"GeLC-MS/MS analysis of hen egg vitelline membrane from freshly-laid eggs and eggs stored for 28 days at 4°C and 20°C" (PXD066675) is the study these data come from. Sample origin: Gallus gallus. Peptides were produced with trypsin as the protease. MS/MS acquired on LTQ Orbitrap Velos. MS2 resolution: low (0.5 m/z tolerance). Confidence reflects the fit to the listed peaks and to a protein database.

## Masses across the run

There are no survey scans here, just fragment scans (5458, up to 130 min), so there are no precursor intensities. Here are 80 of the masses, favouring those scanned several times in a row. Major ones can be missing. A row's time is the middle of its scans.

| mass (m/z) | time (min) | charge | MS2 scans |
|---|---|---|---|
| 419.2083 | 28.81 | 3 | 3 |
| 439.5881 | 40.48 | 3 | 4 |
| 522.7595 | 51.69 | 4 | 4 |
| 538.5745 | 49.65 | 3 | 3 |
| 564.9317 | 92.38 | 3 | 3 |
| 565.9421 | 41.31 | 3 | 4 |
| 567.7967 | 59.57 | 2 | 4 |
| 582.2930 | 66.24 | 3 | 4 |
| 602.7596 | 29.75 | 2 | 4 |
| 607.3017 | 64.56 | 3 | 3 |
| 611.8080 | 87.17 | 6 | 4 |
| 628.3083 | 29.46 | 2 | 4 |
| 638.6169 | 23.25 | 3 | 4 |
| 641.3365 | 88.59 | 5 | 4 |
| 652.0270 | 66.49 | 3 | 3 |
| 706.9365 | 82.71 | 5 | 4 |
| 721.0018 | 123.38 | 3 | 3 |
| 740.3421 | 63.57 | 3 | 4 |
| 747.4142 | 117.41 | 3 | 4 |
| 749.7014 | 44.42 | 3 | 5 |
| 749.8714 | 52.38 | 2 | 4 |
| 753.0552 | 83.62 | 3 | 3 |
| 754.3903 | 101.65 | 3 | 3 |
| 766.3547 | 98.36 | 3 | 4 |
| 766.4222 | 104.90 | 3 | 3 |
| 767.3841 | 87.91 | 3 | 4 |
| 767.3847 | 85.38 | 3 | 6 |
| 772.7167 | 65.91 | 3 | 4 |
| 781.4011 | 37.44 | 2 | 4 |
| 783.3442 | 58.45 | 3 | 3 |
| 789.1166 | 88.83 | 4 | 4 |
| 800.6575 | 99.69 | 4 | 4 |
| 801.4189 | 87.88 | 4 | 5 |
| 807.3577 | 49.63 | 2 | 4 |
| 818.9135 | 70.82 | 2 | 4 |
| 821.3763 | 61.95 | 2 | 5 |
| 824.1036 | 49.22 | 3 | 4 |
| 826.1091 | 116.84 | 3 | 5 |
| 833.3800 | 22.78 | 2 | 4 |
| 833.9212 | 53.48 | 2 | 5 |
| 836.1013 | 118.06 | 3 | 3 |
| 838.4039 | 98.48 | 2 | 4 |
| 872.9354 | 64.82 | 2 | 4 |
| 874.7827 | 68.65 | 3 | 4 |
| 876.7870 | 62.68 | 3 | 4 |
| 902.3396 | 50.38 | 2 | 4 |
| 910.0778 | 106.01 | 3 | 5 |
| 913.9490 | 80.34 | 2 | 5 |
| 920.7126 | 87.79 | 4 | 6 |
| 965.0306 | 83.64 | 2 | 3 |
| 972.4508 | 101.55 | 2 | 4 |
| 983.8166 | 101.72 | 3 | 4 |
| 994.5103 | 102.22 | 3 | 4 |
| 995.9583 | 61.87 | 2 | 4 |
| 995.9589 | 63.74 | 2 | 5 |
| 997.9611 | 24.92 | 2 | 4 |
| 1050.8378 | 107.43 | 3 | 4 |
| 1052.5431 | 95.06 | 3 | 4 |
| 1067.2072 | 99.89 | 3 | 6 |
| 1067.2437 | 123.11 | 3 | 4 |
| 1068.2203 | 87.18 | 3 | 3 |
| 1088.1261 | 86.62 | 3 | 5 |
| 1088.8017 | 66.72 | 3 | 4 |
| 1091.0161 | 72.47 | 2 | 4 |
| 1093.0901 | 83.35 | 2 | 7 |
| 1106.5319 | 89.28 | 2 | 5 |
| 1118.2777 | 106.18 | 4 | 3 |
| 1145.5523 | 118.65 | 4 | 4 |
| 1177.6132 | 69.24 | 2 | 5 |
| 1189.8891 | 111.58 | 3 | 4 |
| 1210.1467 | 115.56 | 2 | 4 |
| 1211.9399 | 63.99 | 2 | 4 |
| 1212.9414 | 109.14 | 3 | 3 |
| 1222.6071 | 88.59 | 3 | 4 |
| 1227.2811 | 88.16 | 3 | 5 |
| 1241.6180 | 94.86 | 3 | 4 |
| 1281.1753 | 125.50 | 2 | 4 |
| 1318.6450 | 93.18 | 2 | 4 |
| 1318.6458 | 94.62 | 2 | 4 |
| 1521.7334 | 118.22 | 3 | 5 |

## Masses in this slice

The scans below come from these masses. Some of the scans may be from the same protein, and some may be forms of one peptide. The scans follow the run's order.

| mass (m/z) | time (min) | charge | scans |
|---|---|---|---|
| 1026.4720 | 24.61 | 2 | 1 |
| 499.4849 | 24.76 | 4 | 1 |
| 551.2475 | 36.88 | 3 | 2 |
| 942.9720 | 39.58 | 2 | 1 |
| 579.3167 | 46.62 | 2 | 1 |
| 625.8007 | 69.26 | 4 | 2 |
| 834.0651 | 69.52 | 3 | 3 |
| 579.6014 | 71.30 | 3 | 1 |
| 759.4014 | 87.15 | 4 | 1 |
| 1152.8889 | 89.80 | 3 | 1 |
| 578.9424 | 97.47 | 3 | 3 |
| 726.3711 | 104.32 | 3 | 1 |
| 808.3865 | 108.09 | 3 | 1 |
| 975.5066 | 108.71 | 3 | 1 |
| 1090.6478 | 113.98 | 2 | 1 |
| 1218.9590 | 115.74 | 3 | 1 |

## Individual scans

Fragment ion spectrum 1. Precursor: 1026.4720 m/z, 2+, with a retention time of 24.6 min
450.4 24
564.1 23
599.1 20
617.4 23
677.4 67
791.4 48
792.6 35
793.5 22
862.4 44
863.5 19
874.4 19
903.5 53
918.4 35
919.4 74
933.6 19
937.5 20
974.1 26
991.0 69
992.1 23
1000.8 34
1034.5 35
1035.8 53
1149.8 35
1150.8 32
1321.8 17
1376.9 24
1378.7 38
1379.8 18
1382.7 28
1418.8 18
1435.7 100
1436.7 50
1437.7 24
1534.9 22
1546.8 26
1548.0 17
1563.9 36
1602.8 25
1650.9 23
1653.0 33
Fragment matches: [(450.4, "y3"), (677.4, "y5"), (791.4, "y6"), (862.4, "y7"), (933.6, "y8"), (1034.5, "y9"), (1149.8, "y10"), (1321.8, "y12"), (1378.7, "y13"), (1435.7, "y14"), (1563.9, "y15"), (1650.9, "y16"), (918.4, "y17²⁺"), (617.4, "b5"), (903.5, "b9"), (1602.8, "b16"), (1418.8, "y14-NH3"), (1546.8, "y15-NH3"), (974.1, "y18-H2O²⁺"), (863.5, "y7 iso1"), (1379.8, "y13 iso1"), (1436.7, "y14 iso1"), (1548.0, "y15-NH3 iso1")]
Shortlist:
#1 SEK(cam)SQGGGDDTAANNIQFR (confidence 40%)
#2 (cam)-SEKSQGGGDDTAANNIQFR (confidence 30%)
Same sequence; the site is what is uncertain.
From: Vitelline membrane outer layer protein 1 (VMO1, P41366), if the peptide is right

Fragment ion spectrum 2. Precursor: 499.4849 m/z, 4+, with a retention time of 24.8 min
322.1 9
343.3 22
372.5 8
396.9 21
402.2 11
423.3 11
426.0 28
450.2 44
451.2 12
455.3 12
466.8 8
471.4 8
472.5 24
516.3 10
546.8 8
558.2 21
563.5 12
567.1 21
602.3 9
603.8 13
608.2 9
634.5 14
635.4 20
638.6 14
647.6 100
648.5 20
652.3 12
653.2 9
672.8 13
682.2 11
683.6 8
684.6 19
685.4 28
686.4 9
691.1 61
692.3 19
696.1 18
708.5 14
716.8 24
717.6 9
Fragment matches: [(322.1, "y2"), (450.2, "y3"), (716.8, "b15²⁺"), (451.2, "y3 iso1")]
Shortlist:
#1 SEKSQGGGDDTAANNIQFR (confidence 90%)
From: Vitelline membrane outer layer protein 1 (VMO1, P41366)

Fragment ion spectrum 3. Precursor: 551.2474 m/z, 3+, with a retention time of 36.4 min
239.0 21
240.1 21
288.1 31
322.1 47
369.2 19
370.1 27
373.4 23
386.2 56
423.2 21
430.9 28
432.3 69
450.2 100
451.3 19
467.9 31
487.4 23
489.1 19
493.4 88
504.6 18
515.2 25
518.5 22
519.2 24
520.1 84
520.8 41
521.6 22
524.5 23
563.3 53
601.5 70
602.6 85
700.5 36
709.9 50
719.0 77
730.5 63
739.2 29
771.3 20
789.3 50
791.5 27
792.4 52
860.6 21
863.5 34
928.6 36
Fragment matches: [(322.1, "y2"), (450.2, "y3"), (563.3, "y4"), (792.4, "y6"), (863.5, "y7"), (467.9, "y8²⁺"), (518.5, "y9²⁺"), (719.0, "y14²⁺"), (789.3, "b9"), (430.9, "b10²⁺"), (739.2, "b15²⁺"), (369.2, "b5-H2O"), (370.1, "b5-NH3"), (771.3, "b9-H2O"), (386.2, "b9-H2O²⁺"), (730.5, "b15-H2O²⁺"), (432.3, "y3-H2O or y7²⁺"), (451.3, "y3 iso1")]
Shortlist:
#1 SQGGGDDTAANN(deam)IQFR (confidence 70%)
#2 SQGGGDDTAAN(deam)NIQFR (confidence 30%)
Same sequence; the site is what is uncertain.
From: Vitelline membrane outer layer protein 1 (VMO1, P41366)

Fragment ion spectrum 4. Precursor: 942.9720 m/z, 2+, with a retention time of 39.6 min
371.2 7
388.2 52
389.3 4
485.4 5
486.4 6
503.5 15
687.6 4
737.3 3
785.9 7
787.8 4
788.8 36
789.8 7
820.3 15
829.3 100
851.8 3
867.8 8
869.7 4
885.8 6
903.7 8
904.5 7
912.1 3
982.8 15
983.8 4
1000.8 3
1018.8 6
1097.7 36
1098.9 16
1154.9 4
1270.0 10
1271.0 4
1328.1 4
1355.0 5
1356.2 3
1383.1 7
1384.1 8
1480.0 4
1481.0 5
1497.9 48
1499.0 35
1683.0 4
Fragment matches: [(388.2, "y3"), (503.5, "y4"), (687.6, "y6"), (788.8, "y7"), (903.7, "y8"), (1018.8, "y9"), (737.3, "y13²⁺"), (785.9, "y14²⁺"), (829.3, "y15²⁺"), (867.8, "b8"), (982.8, "b9"), (1097.7, "b10"), (1383.1, "b13"), (1497.9, "b14"), (485.4, "y4-H2O"), (486.4, "y4-NH3"), (885.8, "y8-H2O"), (1000.8, "y9-H2O"), (1328.1, "y12-NH3"), (820.3, "y15-H2O²⁺"), (1480.0, "b14-H2O"), (1481.0, "b14-NH3"), (1355.0, "a13"), (1683.0, "a16"), (1270.0, "b12 or y11-H2O"), (389.3, "y3 iso1"), (789.8, "y7 iso1"), (983.8, "b9 iso1"), (1098.9, "b10 iso1"), (1384.1, "b13 iso1"), (1499.0, "b14 iso1")]
Shortlist:
#1 VESPQGLRDDTALN(deam)NVR (confidence 98%)
From: Vitelline membrane outer layer protein 1 (VMO1, P41366)

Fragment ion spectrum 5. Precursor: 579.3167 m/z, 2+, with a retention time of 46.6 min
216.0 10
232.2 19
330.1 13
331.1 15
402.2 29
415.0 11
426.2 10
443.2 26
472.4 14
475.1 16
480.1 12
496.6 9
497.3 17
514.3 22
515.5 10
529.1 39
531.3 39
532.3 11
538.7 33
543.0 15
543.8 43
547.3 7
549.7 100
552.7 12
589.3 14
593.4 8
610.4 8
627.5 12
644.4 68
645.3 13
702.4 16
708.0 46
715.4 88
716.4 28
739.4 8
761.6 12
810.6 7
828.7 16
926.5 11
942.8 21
Fragment matches: [(232.2, "y2"), (331.1, "y3"), (402.2, "y4"), (531.3, "y5"), (644.4, "y6"), (715.4, "y7"), (828.7, "y8"), (529.1, "y10²⁺"), (216.0, "b2"), (330.1, "b3"), (443.2, "b4"), (514.3, "b5"), (627.5, "b6"), (926.5, "b9"), (426.2, "b4-NH3"), (497.3, "b5-NH3"), (610.4, "b6-NH3"), (739.4, "b7-NH3"), (415.0, "y8²⁺ or a4"), (532.3, "y5 iso1"), (645.3, "y6 iso1"), (716.4, "y7 iso1")]
Shortlist:
#1 TNNLALEAVGR (confidence 99%)
From: Cochlin (COCH, O42163)

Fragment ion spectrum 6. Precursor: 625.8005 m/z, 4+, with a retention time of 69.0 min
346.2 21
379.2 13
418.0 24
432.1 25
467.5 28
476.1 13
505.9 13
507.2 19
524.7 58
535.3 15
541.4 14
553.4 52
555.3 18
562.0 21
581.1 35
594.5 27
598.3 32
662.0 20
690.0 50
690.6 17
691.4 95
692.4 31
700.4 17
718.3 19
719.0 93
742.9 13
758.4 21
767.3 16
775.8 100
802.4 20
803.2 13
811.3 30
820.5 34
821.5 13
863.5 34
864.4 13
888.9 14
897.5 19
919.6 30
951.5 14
Fragment matches: [(379.2, "y3"), (507.2, "y4"), (594.5, "y5"), (691.4, "y6"), (346.2, "y6²⁺"), (820.5, "y7"), (919.6, "y8"), (581.1, "y10²⁺"), (690.0, "y12²⁺"), (775.8, "y14²⁺"), (811.3, "y15²⁺"), (951.5, "b8"), (562.0, "b10²⁺"), (700.4, "b6-NH3"), (662.0, "b12-H2O²⁺"), (718.3, "y13²⁺ or b13-H2O²⁺"), (692.4, "y6 iso1"), (821.5, "y7 iso1")]
Shortlist:
#1 QFC(cam)HSGYANGFALKVEPSQFGR (confidence 99%)
From: Vitelline membrane outer layer protein 1 (VMO1, P41366)

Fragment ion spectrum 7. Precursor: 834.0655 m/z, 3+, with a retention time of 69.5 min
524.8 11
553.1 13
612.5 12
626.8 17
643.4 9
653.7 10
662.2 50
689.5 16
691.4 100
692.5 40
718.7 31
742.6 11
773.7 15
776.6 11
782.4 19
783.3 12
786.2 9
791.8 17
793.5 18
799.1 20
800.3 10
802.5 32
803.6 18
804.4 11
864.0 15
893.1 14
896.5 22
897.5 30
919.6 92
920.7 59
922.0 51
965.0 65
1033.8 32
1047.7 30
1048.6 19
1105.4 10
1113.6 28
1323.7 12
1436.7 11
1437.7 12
Fragment matches: [(691.4, "y6"), (919.6, "y8"), (1047.7, "y9"), (718.7, "y13²⁺"), (742.6, "y20³⁺"), (643.4, "b5-NH3"), (1105.4, "b10-NH3"), (782.4, "b14-H2O²⁺"), (896.5, "b16-H2O²⁺"), (791.8, "b14²⁺ or y21³⁺"), (692.5, "y6 iso1"), (920.7, "y8 iso1"), (1048.6, "y9 iso1")]
Shortlist:
#1 QFC(cam)HSGYANGFALKVEPSQFGR (confidence 90%)
From: Vitelline membrane outer layer protein 1 (VMO1, P41366)

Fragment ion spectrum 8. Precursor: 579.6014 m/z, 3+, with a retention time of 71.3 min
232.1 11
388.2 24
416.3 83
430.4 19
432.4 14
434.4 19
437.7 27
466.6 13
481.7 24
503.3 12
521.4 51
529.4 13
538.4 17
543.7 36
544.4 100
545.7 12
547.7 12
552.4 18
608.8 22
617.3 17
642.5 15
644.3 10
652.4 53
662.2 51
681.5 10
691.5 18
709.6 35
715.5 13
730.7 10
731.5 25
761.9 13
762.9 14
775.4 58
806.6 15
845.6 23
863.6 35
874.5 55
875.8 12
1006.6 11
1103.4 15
Fragment matches: [(232.1, "y2"), (434.4, "y3"), (521.4, "y4"), (691.5, "y6"), (806.6, "y7"), (863.6, "y8"), (432.4, "y8²⁺"), (481.7, "y9²⁺"), (538.4, "y10²⁺"), (662.2, "b6"), (775.4, "b7"), (874.5, "b8"), (437.7, "b8²⁺"), (466.6, "b9²⁺"), (1103.4, "b11"), (552.4, "b11²⁺"), (608.8, "b12²⁺"), (652.4, "b13²⁺"), (416.3, "y3-H2O"), (503.3, "y4-H2O"), (617.3, "y5-NH3"), (529.4, "y10-H2O²⁺"), (644.3, "b6-H2O")]
Shortlist:
#1 C(cam)SDEAVLVGDGLSW(ox)GR (confidence 90%)
From: Vitelline membrane outer layer protein 1 (VMO1, P41366)

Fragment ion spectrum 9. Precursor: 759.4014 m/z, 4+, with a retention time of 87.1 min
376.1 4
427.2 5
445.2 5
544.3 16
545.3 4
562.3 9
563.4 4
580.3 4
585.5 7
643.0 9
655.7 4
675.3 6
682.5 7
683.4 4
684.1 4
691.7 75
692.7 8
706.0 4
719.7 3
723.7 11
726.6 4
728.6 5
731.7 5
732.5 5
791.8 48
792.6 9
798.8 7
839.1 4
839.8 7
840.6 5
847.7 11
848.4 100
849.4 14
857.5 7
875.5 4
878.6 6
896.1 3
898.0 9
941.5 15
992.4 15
Fragment matches: no assignments
Shortlist: no peptide assigned

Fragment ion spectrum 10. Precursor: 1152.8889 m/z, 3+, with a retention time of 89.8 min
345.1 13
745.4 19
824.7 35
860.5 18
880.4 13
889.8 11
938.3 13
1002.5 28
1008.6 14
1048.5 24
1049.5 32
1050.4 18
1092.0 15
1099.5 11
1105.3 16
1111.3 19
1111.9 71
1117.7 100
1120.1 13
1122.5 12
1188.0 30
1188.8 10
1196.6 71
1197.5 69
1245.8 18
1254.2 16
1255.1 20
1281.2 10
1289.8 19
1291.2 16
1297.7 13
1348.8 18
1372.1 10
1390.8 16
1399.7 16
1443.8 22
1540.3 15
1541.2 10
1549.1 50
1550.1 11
Fragment matches: [(345.1, "y3"), (745.4, "y7"), (860.5, "y8"), (824.7, "y15²⁺"), (938.3, "y17²⁺"), (1002.5, "y18²⁺"), (1196.6, "y22²⁺"), (1399.7, "y26²⁺"), (880.4, "b7"), (1122.5, "b10"), (1048.5, "b9-NH3"), (1105.3, "b10-NH3")]
Shortlist:
#1 QFC(cam)HSGYANGFALKVEPSQFGRDDTALN(deam)GIR (confidence 30%)
From: Vitelline membrane outer layer protein 1 (VMO1, P41366), if the peptide is right

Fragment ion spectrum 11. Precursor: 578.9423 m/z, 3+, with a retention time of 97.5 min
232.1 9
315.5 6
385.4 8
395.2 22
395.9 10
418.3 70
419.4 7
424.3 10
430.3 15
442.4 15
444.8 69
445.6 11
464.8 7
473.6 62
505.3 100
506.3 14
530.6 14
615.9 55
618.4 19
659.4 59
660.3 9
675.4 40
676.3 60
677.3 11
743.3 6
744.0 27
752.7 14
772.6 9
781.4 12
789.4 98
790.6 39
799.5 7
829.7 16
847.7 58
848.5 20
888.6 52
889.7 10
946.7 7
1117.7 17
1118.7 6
Fragment matches: [(232.1, "y2"), (418.3, "y3"), (505.3, "y4"), (618.4, "y5"), (675.4, "y6"), (847.7, "y8"), (424.3, "y8²⁺"), (946.7, "y9"), (676.3, "b6"), (789.4, "b7"), (888.6, "b8"), (444.8, "b8²⁺"), (473.6, "b9²⁺"), (1117.7, "b11"), (659.4, "b13²⁺"), (752.7, "b14²⁺"), (743.3, "b14-H2O²⁺"), (530.6, "y10²⁺ or b10²⁺"), (419.4, "y3 iso1"), (677.3, "b6 iso1"), (848.5, "y8 iso1"), (889.7, "b8 iso1"), (1118.7, "b11 iso1")]
Shortlist:
#1 C(pam)SDEAVLVGDGLSWGR (confidence 70%)
From: Vitelline membrane outer layer protein 1 (VMO1, P41366), if the peptide is right

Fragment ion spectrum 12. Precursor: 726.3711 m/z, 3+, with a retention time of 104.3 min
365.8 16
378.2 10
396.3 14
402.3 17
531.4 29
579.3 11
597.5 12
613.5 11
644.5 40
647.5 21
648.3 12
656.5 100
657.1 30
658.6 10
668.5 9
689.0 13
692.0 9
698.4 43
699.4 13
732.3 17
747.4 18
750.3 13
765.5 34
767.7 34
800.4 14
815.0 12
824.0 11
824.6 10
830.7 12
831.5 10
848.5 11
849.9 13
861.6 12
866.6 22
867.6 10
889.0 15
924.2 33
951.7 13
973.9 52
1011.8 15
Relative to scan 5, this peptide measures about 1019.47 Da heavier. Shared peaks include that scan's y4, y5 and y6.
Fragment matches: [(402.3, "y4"), (531.4, "y5"), (644.5, "y6"), (656.5, "y13²⁺"), (800.4, "y16²⁺"), (765.5, "b7"), (866.6, "b8"), (732.3, "b14²⁺"), (767.7, "b15²⁺"), (824.0, "b16²⁺"), (924.2, "b18²⁺"), (973.9, "b19²⁺"), (848.5, "b8-H2O"), (579.3, "b5 or y11²⁺"), (747.4, "b7-H2O or y15-H2O²⁺"), (867.6, "b8 iso1")]
Shortlist:
#1 WASSFSVTPGTNNLALEAVGR (confidence 90%)
From: Cochlin (COCH, O42163)

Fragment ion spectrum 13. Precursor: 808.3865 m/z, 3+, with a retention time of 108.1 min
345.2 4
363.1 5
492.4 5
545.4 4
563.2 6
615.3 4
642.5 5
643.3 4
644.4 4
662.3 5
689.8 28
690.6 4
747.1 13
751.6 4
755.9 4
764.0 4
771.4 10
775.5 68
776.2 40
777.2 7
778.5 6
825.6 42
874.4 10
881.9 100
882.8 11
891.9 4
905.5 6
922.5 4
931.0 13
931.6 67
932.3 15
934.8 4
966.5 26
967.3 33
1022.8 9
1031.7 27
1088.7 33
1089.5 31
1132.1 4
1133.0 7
Relative to scan 8, this peptide measures about 686.36 Da heavier. The peaks in common include that scan's b6 and b8. Moved by the same mass, divided by the ion's charge: that scan's y10²⁺ to 881.9 (y16²⁺ here).
Fragment matches: [(689.8, "y12²⁺"), (747.1, "y13²⁺"), (881.9, "y16²⁺"), (931.0, "y17²⁺"), (966.5, "y18²⁺"), (1088.7, "y20²⁺"), (1132.1, "y21²⁺"), (363.1, "b3"), (563.2, "b5"), (662.3, "b6"), (874.4, "b8"), (345.2, "b3-H2O"), (545.4, "b5-H2O"), (644.4, "b6-H2O"), (775.5, "y14²⁺ or b7")]
Shortlist:
#1 C(cam)SDEAVLVGDGLSWGRFGPWSK (confidence 99%)
From: Vitelline membrane outer layer protein 1 (VMO1, P41366)

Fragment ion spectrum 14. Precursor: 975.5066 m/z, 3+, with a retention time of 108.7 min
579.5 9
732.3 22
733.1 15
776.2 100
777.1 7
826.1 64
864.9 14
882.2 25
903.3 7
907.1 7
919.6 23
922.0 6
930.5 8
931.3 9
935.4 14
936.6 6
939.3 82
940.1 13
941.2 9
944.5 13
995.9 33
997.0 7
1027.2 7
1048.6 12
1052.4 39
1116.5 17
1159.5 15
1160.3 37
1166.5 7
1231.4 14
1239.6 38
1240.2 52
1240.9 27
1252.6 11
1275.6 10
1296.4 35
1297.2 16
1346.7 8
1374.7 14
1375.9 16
Fragment matches: [(579.5, "y5"), (919.6, "y8"), (732.3, "y13²⁺"), (776.2, "y14²⁺"), (882.2, "y16²⁺"), (939.3, "y17²⁺"), (995.9, "y18²⁺"), (1159.5, "y21²⁺"), (1239.6, "y22²⁺"), (1296.4, "y23²⁺"), (935.4, "b8"), (1048.6, "b9"), (1374.7, "b12"), (1375.9, "b25²⁺"), (1346.7, "a12"), (1052.4, "y19²⁺ or b19²⁺"), (1116.5, "y20²⁺ or b20²⁺"), (1275.6, "b11 or b23²⁺"), (936.6, "b8 iso1")]
Shortlist:
#1 YAVIC(cam)SQLLNLVSPTC(cam)SVPKDGFVTR (confidence 99%)
From: Mucin-6 (MUC6, F1NBL0)

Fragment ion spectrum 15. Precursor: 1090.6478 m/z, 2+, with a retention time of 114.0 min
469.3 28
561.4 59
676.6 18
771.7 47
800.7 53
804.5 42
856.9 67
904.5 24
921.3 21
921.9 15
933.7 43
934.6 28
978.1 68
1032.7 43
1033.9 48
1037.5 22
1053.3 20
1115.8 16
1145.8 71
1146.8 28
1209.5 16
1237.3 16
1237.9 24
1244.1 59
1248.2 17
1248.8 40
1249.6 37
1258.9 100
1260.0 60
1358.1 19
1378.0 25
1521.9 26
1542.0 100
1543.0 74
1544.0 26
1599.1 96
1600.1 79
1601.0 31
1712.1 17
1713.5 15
Fragment matches: [(561.4, "y5"), (676.6, "y6"), (804.5, "y7"), (933.7, "y8"), (1032.7, "y9"), (1145.8, "y10"), (1258.9, "y11"), (1542.0, "y14"), (771.7, "y14²⁺"), (1599.1, "y15"), (1712.1, "y16"), (856.9, "y16²⁺"), (921.3, "y17²⁺"), (469.3, "b4"), (904.5, "b9-H2O"), (934.6, "y8 iso1"), (1146.8, "y10 iso1"), (1260.0, "y11 iso1"), (1543.0, "y14 iso1"), (1600.1, "y15 iso1")]
Shortlist:
#1 IIIELGPSVIIVEKDSISVR (confidence 99%)
From: Mucin-6 (MUC6, F1NBL0)

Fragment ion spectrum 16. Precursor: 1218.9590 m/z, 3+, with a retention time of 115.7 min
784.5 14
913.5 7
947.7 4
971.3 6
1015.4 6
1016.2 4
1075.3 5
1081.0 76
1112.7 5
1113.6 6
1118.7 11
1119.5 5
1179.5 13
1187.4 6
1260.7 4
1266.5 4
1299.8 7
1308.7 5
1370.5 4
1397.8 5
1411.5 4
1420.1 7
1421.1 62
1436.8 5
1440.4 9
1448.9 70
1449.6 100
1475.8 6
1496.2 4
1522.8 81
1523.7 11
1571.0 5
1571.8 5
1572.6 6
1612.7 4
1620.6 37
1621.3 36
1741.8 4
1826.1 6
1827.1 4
Fragment matches: [(784.5, "y7"), (947.7, "y8"), (1826.1, "y16"), (971.3, "y17²⁺"), (1448.9, "y26²⁺"), (1015.4, "y27³⁺"), (1620.6, "y29²⁺"), (1118.7, "y30³⁺"), (1179.5, "y32-H2O³⁺"), (1475.8, "b27-H2O²⁺"), (1081.0, "b21²⁺ or y29³⁺"), (1827.1, "y16 iso1")]
Shortlist:
#1 TSLNPVFGPQQVYGLIDGSVSIKC(cam)FYPPTTVNR (confidence 90%)
From: Polymeric immunoglobulin receptor (PIGR, A0A8V1ACV0)

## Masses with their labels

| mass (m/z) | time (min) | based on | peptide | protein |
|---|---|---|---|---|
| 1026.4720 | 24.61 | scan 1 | SEK(cam)SQGGGDDTAANNIQFR (only a guess) | VMO1, if the peptide is right |
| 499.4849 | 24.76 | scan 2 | SEKSQGGGDDTAANNIQFR | VMO1 |
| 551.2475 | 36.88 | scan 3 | SQGGGDDTAANN(deam)IQFR (site uncertain) | VMO1 |
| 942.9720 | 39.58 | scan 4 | VESPQGLRDDTALN(deam)NVR | VMO1 |
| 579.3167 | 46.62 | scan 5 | TNNLALEAVGR | COCH |
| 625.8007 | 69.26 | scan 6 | QFC(cam)HSGYANGFALKVEPSQFGR | VMO1 |
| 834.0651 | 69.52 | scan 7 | QFC(cam)HSGYANGFALKVEPSQFGR | VMO1 |
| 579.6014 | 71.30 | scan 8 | C(cam)SDEAVLVGDGLSW(ox)GR | VMO1 |
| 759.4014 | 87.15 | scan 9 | unknown | - |
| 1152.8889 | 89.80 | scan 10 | QFC(cam)HSGYANGFALKVEPSQFGRDDTALN(deam)GIR (only a guess) | VMO1, if the peptide is right |
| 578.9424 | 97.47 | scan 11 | C(pam)SDEAVLVGDGLSWGR (uncertain) | VMO1, if the peptide is right |
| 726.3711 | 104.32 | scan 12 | WASSFSVTPGTNNLALEAVGR | COCH |
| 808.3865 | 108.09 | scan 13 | C(cam)SDEAVLVGDGLSWGRFGPWSK | VMO1 |
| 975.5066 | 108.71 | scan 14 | YAVIC(cam)SQLLNLVSPTC(cam)SVPKDGFVTR | MUC6 |
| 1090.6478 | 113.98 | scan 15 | IIIELGPSVIIVEKDSISVR | MUC6 |
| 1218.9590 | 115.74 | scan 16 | TSLNPVFGPQQVYGLIDGSVSIKC(cam)FYPPTTVNR | PIGR |

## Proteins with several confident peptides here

- Scans 2, 3, 4, 6, 7, 8 and 13: 6 peptides of Vitelline membrane outer layer protein 1 (VMO1, P41366). These scans cover residues 44-65, 111-151 and 162-178 of its 183 residues. Scans 1, 10 and 11 may belong here too.
- Scans 5 and 12: 2 peptides of Cochlin (COCH, O42163). These scans cover residues 113-133 of its 547 residues.
- Scans 14 and 15: 2 peptides of Mucin-6 (MUC6, F1NBL0). These scans cover residues 53-72 and 183-208 of its 1185 residues.